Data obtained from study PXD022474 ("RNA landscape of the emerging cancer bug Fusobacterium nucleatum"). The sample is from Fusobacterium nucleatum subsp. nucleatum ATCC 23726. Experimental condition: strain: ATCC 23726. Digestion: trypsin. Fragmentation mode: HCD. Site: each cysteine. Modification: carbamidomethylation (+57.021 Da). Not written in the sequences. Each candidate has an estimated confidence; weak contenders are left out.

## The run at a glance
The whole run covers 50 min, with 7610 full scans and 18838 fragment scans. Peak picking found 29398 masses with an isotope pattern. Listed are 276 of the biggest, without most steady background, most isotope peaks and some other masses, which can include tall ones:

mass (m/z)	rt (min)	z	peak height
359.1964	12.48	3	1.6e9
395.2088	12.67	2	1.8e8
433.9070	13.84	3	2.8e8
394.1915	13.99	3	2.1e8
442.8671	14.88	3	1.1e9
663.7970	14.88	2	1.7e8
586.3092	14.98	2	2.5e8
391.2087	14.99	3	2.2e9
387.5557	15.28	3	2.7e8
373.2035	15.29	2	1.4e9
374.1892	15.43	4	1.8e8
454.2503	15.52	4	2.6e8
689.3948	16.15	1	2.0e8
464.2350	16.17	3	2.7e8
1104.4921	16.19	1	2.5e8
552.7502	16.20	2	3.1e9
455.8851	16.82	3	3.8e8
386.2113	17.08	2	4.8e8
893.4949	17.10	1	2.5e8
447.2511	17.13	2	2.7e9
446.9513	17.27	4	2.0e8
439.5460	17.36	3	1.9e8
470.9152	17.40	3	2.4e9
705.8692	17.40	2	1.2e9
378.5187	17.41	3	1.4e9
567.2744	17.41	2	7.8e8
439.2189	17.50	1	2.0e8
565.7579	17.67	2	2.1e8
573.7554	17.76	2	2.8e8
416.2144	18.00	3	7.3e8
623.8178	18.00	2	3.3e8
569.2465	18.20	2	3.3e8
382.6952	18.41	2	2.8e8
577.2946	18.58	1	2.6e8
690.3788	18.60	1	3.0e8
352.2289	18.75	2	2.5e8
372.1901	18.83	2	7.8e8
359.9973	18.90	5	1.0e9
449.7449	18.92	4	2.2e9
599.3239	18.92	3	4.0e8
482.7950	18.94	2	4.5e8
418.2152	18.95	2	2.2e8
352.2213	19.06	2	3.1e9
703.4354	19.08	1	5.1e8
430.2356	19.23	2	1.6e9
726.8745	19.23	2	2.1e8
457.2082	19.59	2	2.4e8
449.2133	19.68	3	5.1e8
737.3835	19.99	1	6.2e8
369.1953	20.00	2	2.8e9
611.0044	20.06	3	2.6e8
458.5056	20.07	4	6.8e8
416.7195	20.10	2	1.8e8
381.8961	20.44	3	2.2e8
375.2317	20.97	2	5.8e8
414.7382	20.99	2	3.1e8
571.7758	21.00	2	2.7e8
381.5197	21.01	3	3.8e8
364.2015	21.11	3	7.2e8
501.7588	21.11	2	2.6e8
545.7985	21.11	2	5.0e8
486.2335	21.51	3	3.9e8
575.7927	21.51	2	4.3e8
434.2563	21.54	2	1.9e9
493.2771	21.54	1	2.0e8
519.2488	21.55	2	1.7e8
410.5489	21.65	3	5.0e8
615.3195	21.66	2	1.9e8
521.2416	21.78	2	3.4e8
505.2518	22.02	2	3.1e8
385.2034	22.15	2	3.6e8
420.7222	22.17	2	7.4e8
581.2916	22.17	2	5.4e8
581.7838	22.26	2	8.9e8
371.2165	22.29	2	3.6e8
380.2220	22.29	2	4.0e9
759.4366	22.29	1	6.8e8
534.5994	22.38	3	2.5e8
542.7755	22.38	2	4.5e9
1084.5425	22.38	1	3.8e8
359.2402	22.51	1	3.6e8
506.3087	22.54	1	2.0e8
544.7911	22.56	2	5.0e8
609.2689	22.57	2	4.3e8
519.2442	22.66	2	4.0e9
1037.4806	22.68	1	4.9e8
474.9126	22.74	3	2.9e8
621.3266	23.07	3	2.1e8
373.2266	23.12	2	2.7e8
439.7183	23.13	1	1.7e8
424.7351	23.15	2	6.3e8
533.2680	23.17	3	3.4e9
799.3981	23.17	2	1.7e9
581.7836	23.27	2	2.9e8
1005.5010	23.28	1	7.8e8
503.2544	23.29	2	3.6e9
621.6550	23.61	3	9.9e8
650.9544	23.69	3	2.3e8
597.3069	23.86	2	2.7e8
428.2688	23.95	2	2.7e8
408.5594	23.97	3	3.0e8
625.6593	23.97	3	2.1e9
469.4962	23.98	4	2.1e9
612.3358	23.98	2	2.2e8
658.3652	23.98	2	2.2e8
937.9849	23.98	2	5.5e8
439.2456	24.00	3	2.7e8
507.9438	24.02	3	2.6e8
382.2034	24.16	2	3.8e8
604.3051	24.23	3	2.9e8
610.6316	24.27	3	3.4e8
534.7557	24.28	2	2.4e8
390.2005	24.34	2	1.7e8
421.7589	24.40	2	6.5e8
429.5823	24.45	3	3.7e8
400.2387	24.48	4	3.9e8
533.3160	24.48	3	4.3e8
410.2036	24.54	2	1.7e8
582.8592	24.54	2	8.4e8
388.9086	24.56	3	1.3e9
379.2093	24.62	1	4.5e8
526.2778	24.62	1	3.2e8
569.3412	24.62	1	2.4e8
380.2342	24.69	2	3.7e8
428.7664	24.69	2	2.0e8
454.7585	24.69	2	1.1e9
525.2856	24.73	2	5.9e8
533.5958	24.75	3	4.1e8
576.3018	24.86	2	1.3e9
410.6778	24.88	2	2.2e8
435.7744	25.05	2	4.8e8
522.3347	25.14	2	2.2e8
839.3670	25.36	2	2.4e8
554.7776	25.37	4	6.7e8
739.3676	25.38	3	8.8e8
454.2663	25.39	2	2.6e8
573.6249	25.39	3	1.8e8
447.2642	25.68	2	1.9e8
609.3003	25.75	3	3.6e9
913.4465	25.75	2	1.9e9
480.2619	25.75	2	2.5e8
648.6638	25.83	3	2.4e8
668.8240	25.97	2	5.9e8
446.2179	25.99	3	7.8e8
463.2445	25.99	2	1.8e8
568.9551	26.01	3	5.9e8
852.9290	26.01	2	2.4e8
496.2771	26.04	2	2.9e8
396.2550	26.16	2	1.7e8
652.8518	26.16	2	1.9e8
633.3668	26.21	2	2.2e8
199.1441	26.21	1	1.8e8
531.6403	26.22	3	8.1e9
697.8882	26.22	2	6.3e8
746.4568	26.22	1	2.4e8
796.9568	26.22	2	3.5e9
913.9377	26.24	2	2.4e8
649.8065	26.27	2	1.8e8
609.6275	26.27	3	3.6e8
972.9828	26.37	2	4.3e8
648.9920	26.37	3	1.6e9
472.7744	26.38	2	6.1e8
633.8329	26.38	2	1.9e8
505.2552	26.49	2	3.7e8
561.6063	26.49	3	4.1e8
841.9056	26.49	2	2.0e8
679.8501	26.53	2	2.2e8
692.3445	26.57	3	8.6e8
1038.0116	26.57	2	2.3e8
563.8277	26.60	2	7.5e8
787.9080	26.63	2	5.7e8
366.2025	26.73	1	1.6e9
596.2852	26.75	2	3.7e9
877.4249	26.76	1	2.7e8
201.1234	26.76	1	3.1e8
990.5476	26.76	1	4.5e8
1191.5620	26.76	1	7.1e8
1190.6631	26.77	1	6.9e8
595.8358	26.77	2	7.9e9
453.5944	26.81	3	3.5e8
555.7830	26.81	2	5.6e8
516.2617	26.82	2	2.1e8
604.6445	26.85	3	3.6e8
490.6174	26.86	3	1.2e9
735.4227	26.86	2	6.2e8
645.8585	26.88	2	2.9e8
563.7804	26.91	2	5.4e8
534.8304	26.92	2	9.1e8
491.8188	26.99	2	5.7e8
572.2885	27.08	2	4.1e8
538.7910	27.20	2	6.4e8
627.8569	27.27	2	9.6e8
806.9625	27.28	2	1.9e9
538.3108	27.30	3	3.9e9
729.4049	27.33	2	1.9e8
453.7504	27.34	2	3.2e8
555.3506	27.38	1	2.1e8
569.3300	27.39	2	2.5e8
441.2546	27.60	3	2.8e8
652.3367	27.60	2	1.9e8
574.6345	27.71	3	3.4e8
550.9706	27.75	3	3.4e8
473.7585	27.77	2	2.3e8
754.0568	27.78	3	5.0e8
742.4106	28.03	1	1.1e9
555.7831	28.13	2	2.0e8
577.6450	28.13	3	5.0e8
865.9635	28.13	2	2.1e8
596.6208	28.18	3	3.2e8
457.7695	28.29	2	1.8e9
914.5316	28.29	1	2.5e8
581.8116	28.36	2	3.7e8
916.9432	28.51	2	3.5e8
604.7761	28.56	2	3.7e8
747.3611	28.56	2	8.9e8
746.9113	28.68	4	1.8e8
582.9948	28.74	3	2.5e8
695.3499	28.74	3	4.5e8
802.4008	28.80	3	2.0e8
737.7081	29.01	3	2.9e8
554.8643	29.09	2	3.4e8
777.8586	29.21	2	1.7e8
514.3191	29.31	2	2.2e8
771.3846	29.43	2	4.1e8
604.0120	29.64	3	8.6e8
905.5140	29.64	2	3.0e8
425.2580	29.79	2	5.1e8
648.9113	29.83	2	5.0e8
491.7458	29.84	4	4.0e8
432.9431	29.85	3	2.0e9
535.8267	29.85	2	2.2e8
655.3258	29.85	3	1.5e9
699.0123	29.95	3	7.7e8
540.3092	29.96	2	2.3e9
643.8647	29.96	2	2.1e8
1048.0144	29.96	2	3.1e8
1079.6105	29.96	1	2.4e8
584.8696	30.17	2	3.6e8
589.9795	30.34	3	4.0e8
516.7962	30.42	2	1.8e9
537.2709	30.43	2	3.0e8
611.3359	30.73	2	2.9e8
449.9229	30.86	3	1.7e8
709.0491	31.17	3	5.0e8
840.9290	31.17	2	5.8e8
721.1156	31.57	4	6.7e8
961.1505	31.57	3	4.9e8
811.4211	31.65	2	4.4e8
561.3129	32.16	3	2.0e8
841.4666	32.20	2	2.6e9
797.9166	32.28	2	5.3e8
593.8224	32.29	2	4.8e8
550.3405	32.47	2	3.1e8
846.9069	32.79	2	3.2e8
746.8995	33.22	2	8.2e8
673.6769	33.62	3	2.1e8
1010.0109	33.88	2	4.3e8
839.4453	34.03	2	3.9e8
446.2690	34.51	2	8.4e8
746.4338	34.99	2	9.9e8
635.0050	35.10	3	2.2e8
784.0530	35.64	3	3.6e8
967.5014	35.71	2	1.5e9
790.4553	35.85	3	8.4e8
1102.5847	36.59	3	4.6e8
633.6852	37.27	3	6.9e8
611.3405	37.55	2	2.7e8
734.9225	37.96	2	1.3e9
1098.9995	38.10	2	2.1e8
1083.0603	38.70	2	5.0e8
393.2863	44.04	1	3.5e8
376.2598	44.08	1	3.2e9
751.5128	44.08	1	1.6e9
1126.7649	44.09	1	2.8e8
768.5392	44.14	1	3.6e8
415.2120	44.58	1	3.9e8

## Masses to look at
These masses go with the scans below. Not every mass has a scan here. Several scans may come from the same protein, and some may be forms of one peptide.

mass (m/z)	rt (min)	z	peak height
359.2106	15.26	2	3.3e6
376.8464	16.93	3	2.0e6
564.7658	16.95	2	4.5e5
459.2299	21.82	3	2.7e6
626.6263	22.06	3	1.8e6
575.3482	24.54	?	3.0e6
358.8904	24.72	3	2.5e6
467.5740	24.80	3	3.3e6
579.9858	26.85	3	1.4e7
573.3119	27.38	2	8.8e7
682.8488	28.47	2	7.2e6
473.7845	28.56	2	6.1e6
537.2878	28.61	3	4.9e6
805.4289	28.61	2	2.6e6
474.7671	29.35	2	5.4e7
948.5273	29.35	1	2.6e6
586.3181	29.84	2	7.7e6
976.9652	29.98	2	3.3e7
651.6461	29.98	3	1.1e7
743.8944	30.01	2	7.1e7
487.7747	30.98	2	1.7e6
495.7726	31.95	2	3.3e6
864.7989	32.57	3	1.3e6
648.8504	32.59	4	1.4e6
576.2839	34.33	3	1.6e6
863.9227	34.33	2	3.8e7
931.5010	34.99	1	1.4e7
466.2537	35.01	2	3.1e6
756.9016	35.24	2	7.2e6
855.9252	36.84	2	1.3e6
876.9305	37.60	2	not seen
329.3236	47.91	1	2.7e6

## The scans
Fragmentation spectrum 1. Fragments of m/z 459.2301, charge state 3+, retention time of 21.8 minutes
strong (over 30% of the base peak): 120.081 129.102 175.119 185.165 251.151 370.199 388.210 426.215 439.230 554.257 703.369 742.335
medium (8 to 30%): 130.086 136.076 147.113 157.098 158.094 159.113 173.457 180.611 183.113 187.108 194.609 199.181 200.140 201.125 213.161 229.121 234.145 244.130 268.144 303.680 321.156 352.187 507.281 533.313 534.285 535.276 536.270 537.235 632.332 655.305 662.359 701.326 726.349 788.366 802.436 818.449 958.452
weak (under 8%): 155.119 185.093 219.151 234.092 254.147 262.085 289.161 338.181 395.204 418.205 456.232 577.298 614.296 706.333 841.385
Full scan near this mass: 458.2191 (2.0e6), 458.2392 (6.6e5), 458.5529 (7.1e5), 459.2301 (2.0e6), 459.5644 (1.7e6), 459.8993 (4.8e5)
Matched peaks:
  175.119 y1 +R
  338.181 y2 +Y
  439.230 y3 +T
  554.257 y4 +N(deam)
  655.305 y5 +T
  742.335 y6 +S
  251.151 b2 +HL
  388.210 b3 +H
  194.609 b3^2+
  535.276 b4 +F
  268.144 b4^2+
  158.094 y1-NH3
  321.156 y2-NH3
  537.235 y4-NH3
  370.199 b3-H2O
  703.369 b6-H2O
  352.187 b6-H2O^2+
  507.281 a4
  159.113 internal-VS-CO
  187.108 internal-VS
  120.081 Imm-F
  136.076 Imm-Y
ID: HLHFVSTN(deam)TYR (99%)

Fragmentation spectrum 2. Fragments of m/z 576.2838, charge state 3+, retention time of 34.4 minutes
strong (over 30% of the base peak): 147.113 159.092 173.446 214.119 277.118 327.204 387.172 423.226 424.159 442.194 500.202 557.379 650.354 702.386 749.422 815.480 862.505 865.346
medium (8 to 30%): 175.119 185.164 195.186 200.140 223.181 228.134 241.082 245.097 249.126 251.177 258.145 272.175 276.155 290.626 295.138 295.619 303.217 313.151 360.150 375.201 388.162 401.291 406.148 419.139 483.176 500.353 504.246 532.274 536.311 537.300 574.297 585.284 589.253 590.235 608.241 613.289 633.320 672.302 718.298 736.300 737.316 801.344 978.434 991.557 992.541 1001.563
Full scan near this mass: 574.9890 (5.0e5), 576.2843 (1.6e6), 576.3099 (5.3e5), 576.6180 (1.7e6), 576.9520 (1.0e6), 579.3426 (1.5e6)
Matched peaks:
  147.113 y1 +K
  276.155 y2 +E
  423.226 y3 +F
  536.311 y4 +I
  650.354 y5 +N
  749.422 y6 +V
  862.505 y7 +L
  991.557 y8 +E
  277.118 b2 +FE
  424.159 b3 +M(ox)
  608.241 b5 +PS
  736.300 b6 +Q
  865.346 b7 +E
  978.434 b8 +L
  258.145 y2-H2O
  633.320 y5-NH3
  406.148 b3-H2O
  590.235 b5-H2O
  672.302 b6-CH4SO
  718.298 b6-H2O
  801.344 b7-CH4SO
  249.126 a2
  200.140 internal-NI-CO
  214.119 internal-VN
  228.134 internal-NI
  245.097 internal-M(ox)P
  313.151 internal-PSQ
  327.204 internal-LVN
  442.194 internal-PSQE
  504.246 internal-NIFE
ID: FEM(ox)PSQELVNIFEK (99%)

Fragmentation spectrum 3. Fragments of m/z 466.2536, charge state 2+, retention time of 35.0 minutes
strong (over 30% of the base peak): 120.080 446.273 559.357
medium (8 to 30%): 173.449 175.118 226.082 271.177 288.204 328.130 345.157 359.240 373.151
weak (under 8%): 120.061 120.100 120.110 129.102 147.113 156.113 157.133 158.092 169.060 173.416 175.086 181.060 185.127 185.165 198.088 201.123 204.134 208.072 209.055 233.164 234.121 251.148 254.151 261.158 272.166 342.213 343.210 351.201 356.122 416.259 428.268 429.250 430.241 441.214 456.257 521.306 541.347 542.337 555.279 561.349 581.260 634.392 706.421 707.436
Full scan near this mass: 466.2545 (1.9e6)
Matched peaks:
  175.118 y1 +R
  288.204 y2 +I
  359.240 y3 +A
  446.273 y4 +S
  559.357 y5 +L
  706.421 y6 +F
  226.082 b2 +(pyro)-QN
  373.151 b3 +F
  158.092 y1-NH3
  271.177 y2-NH3
  342.213 y3-NH3
  429.250 y4-NH3
  541.347 y5-H2O
  208.072 b2-H2O
  209.055 b2-NH3
  356.122 b3-NH3
  198.088 a2
  345.157 a3
  157.133 internal-AI-CO
  185.127 internal-AI
  201.123 internal-LS
  233.164 internal-FL-CO
  261.158 internal-FL
  120.080 Imm-F
ID: (pyro)-QNFLSAIR (99%)

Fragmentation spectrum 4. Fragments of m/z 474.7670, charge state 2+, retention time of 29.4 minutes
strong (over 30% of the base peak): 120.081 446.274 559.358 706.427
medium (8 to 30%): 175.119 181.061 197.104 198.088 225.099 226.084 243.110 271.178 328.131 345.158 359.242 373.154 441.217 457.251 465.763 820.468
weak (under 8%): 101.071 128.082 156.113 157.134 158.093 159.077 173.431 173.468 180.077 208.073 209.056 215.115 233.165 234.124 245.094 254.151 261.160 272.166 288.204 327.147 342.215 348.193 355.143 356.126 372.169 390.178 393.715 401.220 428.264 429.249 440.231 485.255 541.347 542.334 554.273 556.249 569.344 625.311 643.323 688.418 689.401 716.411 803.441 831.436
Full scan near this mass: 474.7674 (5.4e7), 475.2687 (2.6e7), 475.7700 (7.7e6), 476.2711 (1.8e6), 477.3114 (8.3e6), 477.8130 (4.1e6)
Compared with scan 3, this peptide measures about 17.03 Da heavier. The peaks in common include scan 3's y1, y2, y3, y4, y5 and y6. Shifted by that mass: that scan's b2 to 243.110, b3 to 390.178.
Matched peaks:
  175.119 y1 +R
  288.204 y2 +I
  359.242 y3 +A
  446.274 y4 +S
  559.358 y5 +L
  706.427 y6 +F
  820.468 y7 +N
  243.110 b2 +QN
  390.178 b3 +F
  158.093 y1-NH3
  271.178 y2-NH3
  342.215 y3-NH3
  428.264 y4-H2O
  429.249 y4-NH3
  541.347 y5-H2O
  542.334 y5-NH3
  688.418 y6-H2O
  689.401 y6-NH3
  803.441 y7-NH3
  225.099 b2-H2O
  226.084 b2-NH3
  372.169 b3-H2O
  373.154 b3-NH3
  485.255 b4-H2O
  643.323 b6-H2O
  101.071 a1
  215.115 a2
  465.763 p-H2O^2+
  159.077 internal-SA
  233.165 internal-FL-CO
  261.160 internal-FL
  348.193 internal-FLS
  120.081 Imm-F
ID: QNFLSAIR (99%)

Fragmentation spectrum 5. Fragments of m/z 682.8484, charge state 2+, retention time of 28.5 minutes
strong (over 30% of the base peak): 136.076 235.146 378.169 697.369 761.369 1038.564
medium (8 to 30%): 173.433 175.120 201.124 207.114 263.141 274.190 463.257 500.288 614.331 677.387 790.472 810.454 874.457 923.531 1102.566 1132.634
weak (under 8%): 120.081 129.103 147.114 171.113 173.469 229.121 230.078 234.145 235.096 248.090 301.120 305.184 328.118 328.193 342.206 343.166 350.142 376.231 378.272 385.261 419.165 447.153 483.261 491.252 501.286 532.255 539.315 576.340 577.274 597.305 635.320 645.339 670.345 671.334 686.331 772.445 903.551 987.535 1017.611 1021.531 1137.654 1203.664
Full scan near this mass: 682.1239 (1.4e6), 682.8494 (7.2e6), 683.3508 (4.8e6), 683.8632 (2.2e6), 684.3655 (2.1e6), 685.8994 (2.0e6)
Matched peaks:
  175.120 y1 +R
  274.190 y2 +V
  500.288 y4 +PE
  614.331 y5 +N
  761.369 y6 +M(ox)
  874.457 y7 +I
  987.535 y8 +L
  1102.566 y9 +D
  263.141 b2 +YV
  378.169 b3 +D
  491.252 b4 +L
  483.261 y4-NH3
  597.305 y5-NH3
  697.369 y6-CH4SO
  810.454 y7-CH4SO
  1038.564 y9-CH4SO
  235.146 a2
  463.257 a4
  201.124 internal-DL-CO
  229.121 internal-DL
  342.206 internal-DLI
  136.076 Imm-Y
ID: YVDLIM(ox)NPEVR (99%)

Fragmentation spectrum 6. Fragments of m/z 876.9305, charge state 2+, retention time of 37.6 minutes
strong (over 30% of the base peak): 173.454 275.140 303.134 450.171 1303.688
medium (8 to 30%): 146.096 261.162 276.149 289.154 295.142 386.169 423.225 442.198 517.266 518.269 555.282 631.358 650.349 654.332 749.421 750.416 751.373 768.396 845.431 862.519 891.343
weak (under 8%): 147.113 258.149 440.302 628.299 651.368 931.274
Compared with scan 2, the neutral mass is about 26.02 Da heavier. The peaks in common include that scan's y1, y3, y5, y6 and y7. Shifted by that mass: scan 2's b2 to 303.134, b3 to 450.171, b7 to 891.343.
Matched peaks:
  147.113 y1 +K
  423.225 y3 +FE
  650.349 y5 +NI
  749.421 y6 +V
  862.519 y7 +L
  1303.688 y11
  303.134 b2 +(+26)-FE
  450.171 b3 +M(ox)
  891.343 b7
  258.149 y2-H2O
  386.169 b3-CH4SO
  146.096 a1
  275.140 a2
  261.162 internal-IF
  555.282 internal-PSQEL
ID: (+26)-FEM(ox)PSQELVNIFEK (90%)

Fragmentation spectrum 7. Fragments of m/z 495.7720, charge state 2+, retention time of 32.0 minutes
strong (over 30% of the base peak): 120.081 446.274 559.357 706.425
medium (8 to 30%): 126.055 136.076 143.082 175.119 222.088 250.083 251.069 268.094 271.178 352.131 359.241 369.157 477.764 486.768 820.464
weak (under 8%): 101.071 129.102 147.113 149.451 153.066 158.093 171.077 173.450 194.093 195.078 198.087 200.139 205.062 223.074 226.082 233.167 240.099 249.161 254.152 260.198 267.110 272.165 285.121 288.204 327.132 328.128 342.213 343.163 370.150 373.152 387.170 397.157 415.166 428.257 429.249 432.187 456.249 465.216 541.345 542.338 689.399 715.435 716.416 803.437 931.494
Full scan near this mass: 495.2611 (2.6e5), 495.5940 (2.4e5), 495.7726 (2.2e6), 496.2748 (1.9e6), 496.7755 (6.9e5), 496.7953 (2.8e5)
Relative to scan 4, the neutral mass is about 42.01 Da heavier. The peaks in common include that scan's y1, y2, y3, y4, y5, y6 and y7. Moved by the same mass: that scan's b2 to 285.121, b3 to 432.187.
Matched peaks:
  175.119 y1 +R
  288.204 y2 +I
  359.241 y3 +A
  446.274 y4 +S
  559.357 y5 +L
  706.425 y6 +F
  820.464 y7 +N
  171.077 b1 +(ac)-Q
  285.121 b2 +N
  432.187 b3 +F
  158.093 y1-NH3
  271.178 y2-NH3
  342.213 y3-NH3
  429.249 y4-NH3
  541.345 y5-H2O
  689.399 y6-NH3
  803.437 y7-NH3
  267.110 b2-H2O
  268.094 b2-NH3
  415.166 b3-NH3
  143.082 a1
  486.768 p-H2O^2+
  101.071 Imm-Q
  120.081 Imm-F
ID: (ac)-QNFLSAIR (90%)

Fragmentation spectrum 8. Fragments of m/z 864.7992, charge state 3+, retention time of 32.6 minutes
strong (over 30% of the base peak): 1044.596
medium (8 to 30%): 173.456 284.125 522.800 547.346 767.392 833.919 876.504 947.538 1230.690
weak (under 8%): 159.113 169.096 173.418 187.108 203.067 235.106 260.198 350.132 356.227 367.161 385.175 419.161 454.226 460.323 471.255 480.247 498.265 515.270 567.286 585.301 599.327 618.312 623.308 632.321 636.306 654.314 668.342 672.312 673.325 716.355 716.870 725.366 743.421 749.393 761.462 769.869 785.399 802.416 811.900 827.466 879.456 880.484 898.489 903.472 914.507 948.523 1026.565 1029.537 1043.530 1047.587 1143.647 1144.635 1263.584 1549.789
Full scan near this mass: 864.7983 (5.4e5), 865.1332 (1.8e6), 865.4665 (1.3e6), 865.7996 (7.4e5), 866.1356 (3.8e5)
Matched peaks:
  260.198 y2 +IK
  547.346 y5 +SSI
  761.462 y7 +TI
  876.504 y8 +D
  947.538 y9 +A
  1044.596 y10 +P
  522.800 y10^2+
  1143.647 y11 +V
  1230.690 y12 +S
  356.227 b3 +KNI
  471.255 b4 +D
  827.466 b7 +KDI
  914.507 b8 +S
  1029.537 b9 +D
  515.270 b9^2+
  632.321 b11^2+ +FS
  725.366 b13^2+ +VS
  1026.565 y10-H2O
  454.226 b4-NH3
  623.308 b11-H2O^2+
  673.325 b12-NH3^2+
  716.355 b13-H2O^2+
  159.113 internal-SV-CO
  169.096 internal-PA
  187.108 internal-SV
  203.067 internal-SD
  235.106 internal-FS
  284.125 internal-PAD
  350.132 internal-SDF
  385.175 internal-PADT
ID: KNIDKDISDFSVSVPADTISSIIK (99%)

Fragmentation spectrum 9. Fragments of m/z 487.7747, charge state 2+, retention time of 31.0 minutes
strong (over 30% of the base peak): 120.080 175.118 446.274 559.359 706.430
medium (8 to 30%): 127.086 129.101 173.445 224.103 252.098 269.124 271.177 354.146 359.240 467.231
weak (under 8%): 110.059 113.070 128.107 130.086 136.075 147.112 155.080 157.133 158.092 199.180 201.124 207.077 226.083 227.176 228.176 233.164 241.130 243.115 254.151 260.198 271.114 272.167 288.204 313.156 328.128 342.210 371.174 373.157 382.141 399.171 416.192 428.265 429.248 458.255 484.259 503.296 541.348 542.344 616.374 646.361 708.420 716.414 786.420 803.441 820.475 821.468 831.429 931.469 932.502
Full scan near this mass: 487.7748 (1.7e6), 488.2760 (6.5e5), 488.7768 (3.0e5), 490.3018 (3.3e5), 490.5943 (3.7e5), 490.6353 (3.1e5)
Against scan 4, this peptide measures about 26.02 Da heavier. The peaks in common include that scan's y1, y2, y3, y4, y5, y6 and y7. Moved by the same mass: scan 4's b2 to 269.124, b3 to 416.192.
Matched peaks:
  175.118 y1 +R
  288.204 y2 +I
  359.240 y3 +A
  446.274 y4 +S
  559.359 y5 +L
  706.430 y6 +F
  820.475 y7 +N
  155.080 b1 +(+26)-Q
  269.124 b2 +N
  416.192 b3 +F
  158.092 y1-NH3
  271.177 y2-NH3
  342.210 y3-NH3
  428.265 y4-H2O
  429.248 y4-NH3
  541.348 y5-H2O
  803.441 y7-NH3
  252.098 b2-NH3
  399.171 b3-NH3
  127.086 a1
  241.130 a2
  201.124 internal-LS
  120.080 Imm-F
ID: (+26)-QNFLSAIR (90%)

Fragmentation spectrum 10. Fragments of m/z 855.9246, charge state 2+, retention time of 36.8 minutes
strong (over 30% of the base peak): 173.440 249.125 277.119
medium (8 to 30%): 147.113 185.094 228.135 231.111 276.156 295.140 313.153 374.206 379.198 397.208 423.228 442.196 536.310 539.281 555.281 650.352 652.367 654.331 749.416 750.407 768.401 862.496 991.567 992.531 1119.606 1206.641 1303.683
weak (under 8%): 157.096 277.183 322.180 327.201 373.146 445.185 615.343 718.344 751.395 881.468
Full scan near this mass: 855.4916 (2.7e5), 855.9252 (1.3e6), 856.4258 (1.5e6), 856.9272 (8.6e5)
Against scan 2, the neutral mass is about 15.99 Da lighter. Recurring here: scan 2's b2, y1, y2, y3, y4, y5, y6 and y7.
Matched peaks:
  147.113 y1 +K
  276.156 y2 +E
  423.228 y3 +F
  536.310 y4 +I
  650.352 y5 +N
  749.416 y6 +V
  862.496 y7 +L
  1119.606 y9 +QE
  1206.641 y10 +S
  1303.683 y11 +P
  277.119 b2 +FE
  249.125 a2
  185.094 internal-PS
  228.135 internal-NI
  295.140 internal-PSQ-H2O
  313.153 internal-PSQ
  327.201 internal-LVN
  442.196 internal-PSQE
  555.281 internal-PSQEL
ID: FEMPSQELVNIFEK (99%)

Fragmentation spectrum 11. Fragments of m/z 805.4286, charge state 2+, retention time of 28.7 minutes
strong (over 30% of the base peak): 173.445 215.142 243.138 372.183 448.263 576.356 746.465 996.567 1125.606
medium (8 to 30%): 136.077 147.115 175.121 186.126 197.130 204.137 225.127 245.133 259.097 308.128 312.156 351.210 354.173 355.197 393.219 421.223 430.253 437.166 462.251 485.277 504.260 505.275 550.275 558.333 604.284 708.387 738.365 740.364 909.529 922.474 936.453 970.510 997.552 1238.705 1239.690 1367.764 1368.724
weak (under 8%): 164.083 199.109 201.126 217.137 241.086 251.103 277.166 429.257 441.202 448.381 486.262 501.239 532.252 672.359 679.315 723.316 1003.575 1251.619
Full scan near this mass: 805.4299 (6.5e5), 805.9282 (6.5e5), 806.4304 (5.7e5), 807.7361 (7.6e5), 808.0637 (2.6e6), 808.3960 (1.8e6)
Matched peaks:
  147.115 y1 +K
  204.137 y2 +G
  351.210 y3 +F
  448.263 y4 +P
  576.356 y5 +K
  746.465 y7 +GI
  909.529 y8 +Y
  996.567 y9 +S
  1125.606 y10 +E
  1238.705 y11 +L
  243.138 b2 +IE
  372.183 b3 +E
  186.126 y2-H2O
  430.253 y4-H2O
  225.127 b2-H2O
  354.173 b3-H2O
  215.142 a2
  217.137 internal-PF-CO
  241.086 internal-EE-H2O
  245.133 internal-PF
  259.097 internal-EE
  308.128 internal-SYG
  136.077 Imm-Y
ID: IEELESYGIKPFGK (99%)

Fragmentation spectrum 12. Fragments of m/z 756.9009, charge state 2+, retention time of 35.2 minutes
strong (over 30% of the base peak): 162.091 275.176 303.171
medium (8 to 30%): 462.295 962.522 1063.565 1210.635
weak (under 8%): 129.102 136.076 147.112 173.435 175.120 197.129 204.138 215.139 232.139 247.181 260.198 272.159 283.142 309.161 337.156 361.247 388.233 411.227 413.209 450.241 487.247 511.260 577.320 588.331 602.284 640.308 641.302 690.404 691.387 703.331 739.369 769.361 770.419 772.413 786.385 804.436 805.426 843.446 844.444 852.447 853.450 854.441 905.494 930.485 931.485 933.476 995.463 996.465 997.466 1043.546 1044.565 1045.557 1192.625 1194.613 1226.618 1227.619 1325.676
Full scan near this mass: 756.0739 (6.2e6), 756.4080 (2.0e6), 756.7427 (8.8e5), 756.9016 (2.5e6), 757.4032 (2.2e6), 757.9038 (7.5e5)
Matched peaks:
  147.112 y1 +K
  260.198 y2 +I
  361.247 y3 +T
  462.295 y4 +T
  577.320 y5 +D
  690.404 y6 +L
  804.436 y7 +N
  905.494 y8 +T
  962.522 y9 +G
  1063.565 y10 +T
  1210.635 y11 +F
  303.171 b2 +(+26)-IY
  450.241 b3 +F
  129.102 y1-H2O
  1045.557 y10-H2O
  1192.625 y11-H2O
  275.176 a2
  197.129 internal-TI-H2O
  215.139 internal-TI
  136.076 Imm-Y
ID: (+26)-IYFTGTNLDTTIK (85%) or something unlisted (15%)

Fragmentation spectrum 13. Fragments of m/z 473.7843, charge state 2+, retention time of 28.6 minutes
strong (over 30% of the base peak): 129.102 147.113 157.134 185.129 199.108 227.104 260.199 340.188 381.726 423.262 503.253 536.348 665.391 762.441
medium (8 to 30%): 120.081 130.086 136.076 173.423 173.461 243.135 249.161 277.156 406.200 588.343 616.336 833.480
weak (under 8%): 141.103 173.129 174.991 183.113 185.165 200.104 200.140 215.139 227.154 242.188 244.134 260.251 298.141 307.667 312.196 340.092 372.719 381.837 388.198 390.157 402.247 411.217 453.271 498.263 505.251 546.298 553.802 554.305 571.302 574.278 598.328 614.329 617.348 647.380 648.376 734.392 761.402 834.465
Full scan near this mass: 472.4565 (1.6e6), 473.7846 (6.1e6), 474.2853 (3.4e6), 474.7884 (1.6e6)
Matched peaks:
  147.113 y1 +K
  260.199 y2 +L
  423.262 y3 +Y
  536.348 y4 +L
  665.391 y5 +E
  762.441 y6 +P
  381.726 y6^2+
  833.480 y7 +A
  185.129 b2 +IA
  129.102 y1-H2O
  130.086 y1-NH3
  242.188 y2-H2O
  647.380 y5-H2O
  372.719 y6-H2O^2+
  157.134 a2
  199.108 internal-PE-CO
  215.139 internal-EL-CO
  227.104 internal-PE
  243.135 internal-EL
  249.161 internal-LY-CO
  277.156 internal-LY
  298.141 internal-APE
  340.188 internal-PEL
  406.200 internal-ELY
  503.253 internal-PELY
  616.336 internal-PELYL
  136.076 Imm-Y
ID: IAPELYLK (99%)

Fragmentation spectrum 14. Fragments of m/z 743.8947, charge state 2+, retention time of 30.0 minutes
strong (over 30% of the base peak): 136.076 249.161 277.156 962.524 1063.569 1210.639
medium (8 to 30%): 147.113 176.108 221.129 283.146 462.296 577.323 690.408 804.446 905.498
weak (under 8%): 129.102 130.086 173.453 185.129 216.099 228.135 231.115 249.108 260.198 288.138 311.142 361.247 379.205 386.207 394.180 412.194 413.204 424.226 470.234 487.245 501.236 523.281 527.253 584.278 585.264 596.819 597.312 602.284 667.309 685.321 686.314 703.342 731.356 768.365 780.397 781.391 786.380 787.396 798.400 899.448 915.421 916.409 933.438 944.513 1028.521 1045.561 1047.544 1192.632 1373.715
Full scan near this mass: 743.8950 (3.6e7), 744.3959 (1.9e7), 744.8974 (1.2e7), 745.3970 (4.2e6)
Compared with scan 12, this peptide measures about 26.01 Da lighter. Recurring here: that scan's y4, y5, y6, y7, y8, y9, y10 and y11. Shifted by that mass: that scan's b2 to 277.156, b3 to 424.226.
Matched peaks:
  147.113 y1 +K
  260.198 y2 +I
  361.247 y3 +T
  462.296 y4 +T
  577.323 y5 +D
  690.408 y6 +L
  804.446 y7 +N
  905.498 y8 +T
  962.524 y9 +G
  1063.569 y10 +T
  1210.639 y11 +F
  1373.715 y12 +Y
  277.156 b2 +IY
  424.226 b3 +F
  129.102 y1-H2O
  130.086 y1-NH3
  944.513 y9-H2O
  1045.561 y10-H2O
  523.281 y10-H2O^2+
  1192.632 y11-H2O
  596.819 y11-H2O^2+
  597.312 y11-NH3^2+
  249.161 a2
  216.099 internal-TN
  228.135 internal-NL
  283.146 internal-YF-CO
  311.142 internal-YF
  386.207 internal-GTNL
  136.076 Imm-Y
ID: IYFTGTNLDTTIK (99%)

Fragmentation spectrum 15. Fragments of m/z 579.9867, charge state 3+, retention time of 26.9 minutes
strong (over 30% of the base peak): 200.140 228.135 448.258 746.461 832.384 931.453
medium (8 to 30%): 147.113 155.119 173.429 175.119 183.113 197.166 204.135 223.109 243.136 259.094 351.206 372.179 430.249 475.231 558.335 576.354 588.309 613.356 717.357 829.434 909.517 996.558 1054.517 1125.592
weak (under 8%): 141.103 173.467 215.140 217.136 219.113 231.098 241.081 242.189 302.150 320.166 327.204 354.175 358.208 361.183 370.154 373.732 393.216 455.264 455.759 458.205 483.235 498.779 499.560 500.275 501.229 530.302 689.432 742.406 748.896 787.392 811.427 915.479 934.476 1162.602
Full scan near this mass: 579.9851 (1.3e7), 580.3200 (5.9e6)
Against scan 11, this peptide measures about 128.10 Da heavier. The peaks in common include scan 11's y2, y3, y4, y5, y7, y8, y9 and y10. Moved by the same mass: scan 11's b3 to 500.275 (b4 here).
Matched peaks:
  147.113 y1 +K
  204.135 y2 +G
  351.206 y3 +F
  448.258 y4 +P
  576.354 y5 +K
  689.432 y6 +I
  746.461 y7 +G
  373.732 y7^2+
  909.517 y8 +Y
  455.264 y8^2+
  996.558 y9 +S
  498.779 y9^2+
  1125.592 y10 +E
  748.896 y13^2+ +EEL
  242.189 b2 +KI
  500.275 b4 +EE
  613.356 b5 +L
  742.406 b6 +E
  829.434 b7 +S
  1162.602 b10 +YGI
  430.249 y4-H2O
  811.427 b7-H2O
  302.150 internal-PFG
  372.179 internal-IEE
ID: KIEELESYGIKPFGK (99%)
Likely interfering peptide: NIVDELNGER, 2+, precursor 579.79. Ions: y1 175.119, b2 228.135, b3 327.204, y3 361.183, y4 475.231, y5 588.309, y6 717.357, y7 832.384, y8 931.453

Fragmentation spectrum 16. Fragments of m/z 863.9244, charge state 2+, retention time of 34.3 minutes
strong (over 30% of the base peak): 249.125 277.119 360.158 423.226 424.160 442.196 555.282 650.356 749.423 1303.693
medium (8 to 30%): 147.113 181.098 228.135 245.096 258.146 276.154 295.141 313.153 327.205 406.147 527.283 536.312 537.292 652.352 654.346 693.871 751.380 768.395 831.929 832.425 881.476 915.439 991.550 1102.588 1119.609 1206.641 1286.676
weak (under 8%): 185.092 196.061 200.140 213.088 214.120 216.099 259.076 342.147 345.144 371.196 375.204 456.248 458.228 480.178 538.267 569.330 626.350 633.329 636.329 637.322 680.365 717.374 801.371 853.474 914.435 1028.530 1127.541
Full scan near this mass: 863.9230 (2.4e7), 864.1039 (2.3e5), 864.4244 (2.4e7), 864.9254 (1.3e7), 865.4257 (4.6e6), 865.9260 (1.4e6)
Same neutral mass as scan 2, at another charge and at about the same time. Shared peaks include scan 2's b3, y1, y2, y3, y4, y5, y6 and y8.
Matched peaks:
  147.113 y1 +K
  276.154 y2 +E
  423.226 y3 +F
  536.312 y4 +I
  650.356 y5 +N
  749.423 y6 +V
  991.550 y8 +EL
  1119.609 y9 +Q
  1206.641 y10 +S
  1303.693 y11 +P
  652.352 y11^2+
  277.119 b2 +FE
  424.160 b3 +M(ox)
  258.146 y2-H2O
  633.329 y5-NH3
  1102.588 y9-NH3
  1286.676 y11-NH3
  360.158 b3-CH4SO
  406.147 b3-H2O
  914.435 b8-CH4SO
  1127.541 b10-CH4SO
  249.125 a2
  831.929 p-CH4SO^2+
  185.092 internal-PS
  200.140 internal-NI-CO
  214.120 internal-VN
  216.099 internal-SQ
  228.135 internal-NI
  245.096 internal-M(ox)P
  295.141 internal-PSQ-H2O
  313.153 internal-PSQ
  327.205 internal-LVN
  345.144 internal-SQE
  371.196 internal-QEL
  375.204 internal-NIF
  442.196 internal-PSQE
  456.248 internal-ELVN
  458.228 internal-SQEL
  555.282 internal-PSQEL
  654.346 internal-PSQELV
  832.425 p-CH4SO^2+ 13C
ID: FEM(ox)PSQELVNIFEK (99%)

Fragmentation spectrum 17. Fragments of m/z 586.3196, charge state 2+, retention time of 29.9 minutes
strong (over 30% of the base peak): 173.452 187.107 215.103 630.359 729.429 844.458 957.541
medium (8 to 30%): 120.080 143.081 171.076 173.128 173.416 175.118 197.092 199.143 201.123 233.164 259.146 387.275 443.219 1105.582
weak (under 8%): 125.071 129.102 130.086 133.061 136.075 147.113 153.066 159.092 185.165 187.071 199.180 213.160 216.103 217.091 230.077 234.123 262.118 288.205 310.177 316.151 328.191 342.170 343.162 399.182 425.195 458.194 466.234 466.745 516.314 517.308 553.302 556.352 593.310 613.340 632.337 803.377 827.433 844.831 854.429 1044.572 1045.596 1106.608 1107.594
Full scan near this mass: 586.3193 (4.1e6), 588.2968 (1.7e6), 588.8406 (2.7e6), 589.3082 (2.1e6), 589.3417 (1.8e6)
Matched peaks:
  175.118 y1 +R
  288.205 y2 +I
  387.275 y3 +V
  516.314 y4 +E
  630.359 y5 +N
  729.429 y6 +V
  844.458 y7 +D
  957.541 y8 +I
  1044.572 y9 +S
  215.103 b2 +(+26)-TS
  328.191 b3 +I
  443.219 b4 +D
  613.340 y5-NH3
  827.433 y7-NH3
  197.092 b2-H2O
  310.177 b3-H2O
  187.107 a2
  173.128 internal-SI-CO
  185.165 internal-VI-CO
  201.123 internal-SI
  213.160 internal-VI
  316.151 internal-SID
  343.162 internal-VNE
  458.194 internal-DVNE
ID: (+26)-TSIDVNEVIR (85%) or something unlisted (15%)

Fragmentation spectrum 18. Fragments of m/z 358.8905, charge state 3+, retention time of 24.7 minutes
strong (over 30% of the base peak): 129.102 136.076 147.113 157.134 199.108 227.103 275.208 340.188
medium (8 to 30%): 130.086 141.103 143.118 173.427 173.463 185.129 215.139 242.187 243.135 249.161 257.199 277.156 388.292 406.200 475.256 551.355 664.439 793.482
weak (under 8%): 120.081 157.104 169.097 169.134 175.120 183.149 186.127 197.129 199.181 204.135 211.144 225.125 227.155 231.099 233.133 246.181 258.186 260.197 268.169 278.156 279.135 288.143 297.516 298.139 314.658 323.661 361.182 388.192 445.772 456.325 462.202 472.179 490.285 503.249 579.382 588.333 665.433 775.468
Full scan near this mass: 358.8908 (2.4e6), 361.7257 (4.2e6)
Compared with scan 13, the neutral mass is about 128.10 Da heavier. The peaks in common include that scan's b2 and y1. Shifted by that mass, divided by the ion's charge: scan 13's y2 to 388.292 (y3 here), y3 to 551.355 (y4 here), y4 to 664.439 (y5 here), y5 to 793.482 (y6 here), y6^2+ to 445.772 (y7^2+ here).
Matched peaks:
  147.113 y1 +K
  275.208 y2 +K
  388.292 y3 +L
  551.355 y4 +Y
  664.439 y5 +L
  793.482 y6 +E
  445.772 y7^2+ +P
  297.516 y7^3+
  185.129 b2 +IA
  129.102 y1-H2O
  130.086 y1-NH3
  257.199 y2-H2O
  775.468 y6-H2O
  157.134 a2
  298.139 internal-APE
  340.188 internal-PEL
  406.200 internal-ELY
  503.249 internal-PELY
  136.076 Imm-Y
ID: IAPELYLKK (99%)

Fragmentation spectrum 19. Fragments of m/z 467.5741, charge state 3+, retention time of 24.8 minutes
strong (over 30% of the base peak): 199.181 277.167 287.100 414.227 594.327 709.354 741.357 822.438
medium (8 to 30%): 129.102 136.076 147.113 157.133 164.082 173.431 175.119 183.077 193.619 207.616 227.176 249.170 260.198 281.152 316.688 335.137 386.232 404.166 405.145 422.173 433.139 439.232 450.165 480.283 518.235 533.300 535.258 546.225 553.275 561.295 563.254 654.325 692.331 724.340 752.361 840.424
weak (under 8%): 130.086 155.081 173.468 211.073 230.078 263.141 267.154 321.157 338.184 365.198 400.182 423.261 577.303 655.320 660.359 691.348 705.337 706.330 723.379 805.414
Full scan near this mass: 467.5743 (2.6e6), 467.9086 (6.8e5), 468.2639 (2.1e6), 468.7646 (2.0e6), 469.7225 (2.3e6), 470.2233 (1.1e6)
Compared with scan 1, this peptide measures about 25.03 Da heavier. Recurring here: that scan's y1, y2 and y3.
Matched peaks:
  175.119 y1 +R
  338.184 y2 +Y
  439.232 y3 +T
  553.275 y4 +N
  654.325 y5 +T
  741.357 y6 +S
  840.424 y7 +V
  164.082 b1 +(+26)-H
  277.167 b2 +L
  414.227 b3 +H
  207.616 b3^2+
  561.295 b4 +F
  281.152 b4^2+
  660.359 b5 +V
  321.157 y2-NH3
  535.258 y4-H2O
  365.198 b6-H2O^2+
  249.170 a2
  386.232 a3
  533.300 a4
  136.076 Imm-Y
ID: (+26)-HLHFVSTNTYR (85%) or something unlisted (15%)

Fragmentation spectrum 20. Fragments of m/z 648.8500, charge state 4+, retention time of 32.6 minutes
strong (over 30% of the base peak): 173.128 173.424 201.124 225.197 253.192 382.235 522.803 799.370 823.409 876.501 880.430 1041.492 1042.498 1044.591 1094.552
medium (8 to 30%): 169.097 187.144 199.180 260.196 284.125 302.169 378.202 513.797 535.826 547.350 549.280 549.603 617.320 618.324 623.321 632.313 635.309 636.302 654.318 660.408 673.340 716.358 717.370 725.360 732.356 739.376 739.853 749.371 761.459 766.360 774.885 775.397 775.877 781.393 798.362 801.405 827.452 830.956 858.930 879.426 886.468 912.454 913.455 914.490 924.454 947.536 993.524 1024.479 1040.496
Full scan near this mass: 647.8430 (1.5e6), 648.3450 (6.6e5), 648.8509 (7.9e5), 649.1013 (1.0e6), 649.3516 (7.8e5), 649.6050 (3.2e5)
The same neutral mass as scan 8, in a different charge state and at about the same time. The peaks in common include scan 8's b11^2+, b13^2+, y2, y5, y8, y9, y10 and y10^2+.
Matched peaks:
  260.196 y2 +IK
  187.144 y3^2+ +I
  547.350 y5 +SS
  876.501 y8 +DTI
  947.536 y9 +A
  1044.591 y10 +P
  522.803 y10^2+
  827.452 b7
  914.490 b8 +S
  632.313 b11^2+ +DFS
  725.360 b13^2+ +VS
  774.885 b14^2+ +V
  823.409 b15^2+ +P
  549.280 b15^3+
  858.930 b16^2+ +A
  513.797 y10-H2O^2+
  830.956 y16-H2O^2+
  623.321 b11-H2O^2+
  673.340 b12-NH3^2+
  716.358 b13-H2O^2+
  284.125 internal-PAD
  302.169 internal-TIS
ID: KNIDKDISDFSVSVPADTISSIIK (90%)

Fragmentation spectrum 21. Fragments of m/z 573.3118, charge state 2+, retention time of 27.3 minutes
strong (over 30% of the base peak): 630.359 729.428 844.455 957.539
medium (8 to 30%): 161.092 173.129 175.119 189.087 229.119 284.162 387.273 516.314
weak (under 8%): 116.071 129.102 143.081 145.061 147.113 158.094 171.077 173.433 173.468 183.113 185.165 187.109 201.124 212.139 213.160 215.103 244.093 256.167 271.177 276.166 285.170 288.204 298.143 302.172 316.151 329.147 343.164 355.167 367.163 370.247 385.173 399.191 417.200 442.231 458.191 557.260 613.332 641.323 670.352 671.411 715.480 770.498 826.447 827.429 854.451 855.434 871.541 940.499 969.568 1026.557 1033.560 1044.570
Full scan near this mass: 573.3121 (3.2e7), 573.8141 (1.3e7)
Relative to scan 17, this peptide measures about 26.02 Da lighter. The peaks in common include scan 17's y2, y3, y4, y5, y6, y7, y8 and y9. Moved by the same mass: that scan's b2 to 189.087, b3 to 302.172, b4 to 417.200.
Matched peaks:
  175.119 y1 +R
  288.204 y2 +I
  387.273 y3 +V
  516.314 y4 +E
  630.359 y5 +N
  729.428 y6 +V
  844.455 y7 +D
  957.539 y8 +I
  1044.570 y9 +S
  189.087 b2 +TS
  302.172 b3 +I
  417.200 b4 +D
  158.094 y1-NH3
  271.177 y2-NH3
  370.247 y3-NH3
  613.332 y5-NH3
  826.447 y7-H2O
  827.429 y7-NH3
  1026.557 y9-H2O
  171.077 b2-H2O
  284.162 b3-H2O
  399.191 b4-H2O
  161.092 a2
  173.129 internal-SI-CO
  183.113 internal-SI-H2O
  185.165 internal-VI-CO
  187.109 internal-DV-CO
  201.124 internal-SI
  213.160 internal-VI
  215.103 internal-DV
  229.119 internal-ID
  244.093 internal-NE
  298.143 internal-SID-H2O
  316.151 internal-SID
  329.147 internal-DVN
  343.164 internal-VNE
  442.231 internal-IDVN
  458.191 internal-DVNE
ID: TSIDVNEVIR (99%)

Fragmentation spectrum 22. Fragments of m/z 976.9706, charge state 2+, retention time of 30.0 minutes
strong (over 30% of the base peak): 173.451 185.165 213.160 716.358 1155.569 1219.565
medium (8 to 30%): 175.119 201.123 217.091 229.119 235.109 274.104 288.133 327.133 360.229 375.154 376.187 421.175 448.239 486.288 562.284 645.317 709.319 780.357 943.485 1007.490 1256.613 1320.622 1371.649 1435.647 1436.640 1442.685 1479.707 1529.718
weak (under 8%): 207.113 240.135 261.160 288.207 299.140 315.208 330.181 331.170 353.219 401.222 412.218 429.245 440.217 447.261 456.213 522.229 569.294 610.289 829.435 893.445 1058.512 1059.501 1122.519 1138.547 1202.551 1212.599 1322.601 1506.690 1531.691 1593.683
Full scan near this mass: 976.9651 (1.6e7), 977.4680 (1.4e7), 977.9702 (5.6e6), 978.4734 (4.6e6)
Matched peaks:
  175.119 y1 +R
  288.207 y2 +I
  448.239 y3 +C
  562.284 y4 +N
  709.319 y5 +M(ox)
  780.357 y6 +A
  893.445 y7 +I
  1007.490 y8 +N
  1122.519 y9 +D
  1219.565 y10 +P
  610.289 y10^2+
  1320.622 y11 +T
  1435.647 y12 +D
  1506.690 y13 +A
  213.160 b2 +VL
  360.229 b3 +F
  447.261 b4 +S
  645.317 y5-CH4SO
  943.485 y8-CH4SO
  1058.512 y9-CH4SO
  1202.551 y10-NH3
  1256.613 y11-CH4SO
  1371.649 y12-CH4SO
  1442.685 y13-CH4SO
  1529.718 y14-CH4SO
  716.358 b7-H2O
  1155.569 b11-H2O
  185.165 a2
  207.113 internal-FS-CO
  235.109 internal-FS
  274.104 internal-SAD
  327.133 internal-PDN
  375.154 internal-SADT
  421.175 internal-FSAD
  440.217 internal-PDNI
  1436.640 y12 13C
ID: VLFSADTPDNIAM(ox)NCIR (90%)

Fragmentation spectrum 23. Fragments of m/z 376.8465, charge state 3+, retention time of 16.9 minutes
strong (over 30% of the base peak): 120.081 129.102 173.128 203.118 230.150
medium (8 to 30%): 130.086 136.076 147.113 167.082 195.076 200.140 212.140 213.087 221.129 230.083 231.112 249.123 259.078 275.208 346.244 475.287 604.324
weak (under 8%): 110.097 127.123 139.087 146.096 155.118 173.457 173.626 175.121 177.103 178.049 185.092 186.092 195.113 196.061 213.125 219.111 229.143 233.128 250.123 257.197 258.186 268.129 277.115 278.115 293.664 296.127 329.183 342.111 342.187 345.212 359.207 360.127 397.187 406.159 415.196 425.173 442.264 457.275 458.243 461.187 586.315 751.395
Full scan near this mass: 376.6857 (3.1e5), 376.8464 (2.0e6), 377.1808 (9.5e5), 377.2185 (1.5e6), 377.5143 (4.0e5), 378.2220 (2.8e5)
Matched peaks:
  147.113 y1 +K
  275.208 y2 +K
  346.244 y3 +A
  173.626 y3^2+
  475.287 y4 +E
  604.324 y5 +E
  751.395 y6 +F
  129.102 y1-H2O
  130.086 y1-NH3
  257.197 y2-H2O
  457.275 y4-H2O
  229.143 y4-H2O^2+
  586.315 y5-H2O
  293.664 y5-H2O^2+
  213.087 b2-CH4SO
  259.078 b2-H2O
  329.183 internal-EAK
  406.159 internal-FEE
  120.081 Imm-F
ID: EM(ox)TFEEAKK (99%)

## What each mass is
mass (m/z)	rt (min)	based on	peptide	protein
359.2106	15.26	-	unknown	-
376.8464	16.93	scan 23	EM(ox)TFEEAKK	lysS
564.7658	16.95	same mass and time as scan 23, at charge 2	EM(ox)TFEEAKK	lysS
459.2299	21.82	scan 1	HLHFVSTN(deam)TYR	dnaN
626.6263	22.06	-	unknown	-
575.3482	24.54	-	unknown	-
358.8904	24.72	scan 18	IAPELYLKK	lysS
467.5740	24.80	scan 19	(+26)-HLHFVSTNTYR	dnaN
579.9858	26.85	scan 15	KIEELESYGIKPFGK	lysS
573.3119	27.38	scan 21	TSIDVNEVIR	dnaN
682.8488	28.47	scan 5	YVDLIM(ox)NPEVR	lysS
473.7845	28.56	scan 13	IAPELYLK	lysS
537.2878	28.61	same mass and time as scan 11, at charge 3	IEELESYGIKPFGK	lysS
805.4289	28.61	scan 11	IEELESYGIKPFGK	lysS
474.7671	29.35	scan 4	QNFLSAIR	dnaN
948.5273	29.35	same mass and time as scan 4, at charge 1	QNFLSAIR	dnaN
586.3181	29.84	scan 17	(+26)-TSIDVNEVIR	dnaN
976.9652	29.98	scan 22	VLFSADTPDNIAM(ox)NCIR	dnaN
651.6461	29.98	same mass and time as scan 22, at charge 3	VLFSADTPDNIAM(ox)NCIR	dnaN
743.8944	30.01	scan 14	IYFTGTNLDTTIK	dnaN
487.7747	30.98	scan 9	(+26)-QNFLSAIR	dnaN
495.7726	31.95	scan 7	(ac)-QNFLSAIR	dnaN
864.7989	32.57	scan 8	KNIDKDISDFSVSVPADTISSIIK	dnaN
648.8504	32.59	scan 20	KNIDKDISDFSVSVPADTISSIIK	dnaN
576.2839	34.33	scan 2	FEM(ox)PSQELVNIFEK	dnaN
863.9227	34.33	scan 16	FEM(ox)PSQELVNIFEK	dnaN
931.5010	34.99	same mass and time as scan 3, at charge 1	(pyro)-QNFLSAIR	dnaN
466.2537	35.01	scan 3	(pyro)-QNFLSAIR	dnaN
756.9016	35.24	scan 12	(+26)-IYFTGTNLDTTIK	dnaN
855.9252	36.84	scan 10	FEMPSQELVNIFEK	dnaN
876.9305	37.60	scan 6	(+26)-FEM(ox)PSQELVNIFEK	dnaN
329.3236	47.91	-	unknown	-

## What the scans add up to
- Scans 1, 2, 3, 4, 6, 7, 8, 9, 10, 12, 14, 16, 17, 19, 20, 21 and 22: 7 peptides of DNA polymerase III, beta subunit (dnaN, D5RFT5). These scans cover residues 8-15, 42-64, 132-162, 169-179 and 185-208 of its 381 residues.
- Scans 5, 11, 13, 15, 18 and 23: 6 peptides of Lysine--tRNA ligase (lysS, Q8RG52). These scans cover residues 20-34, 159-169, 226-234 and 331-339 of its 493 residues.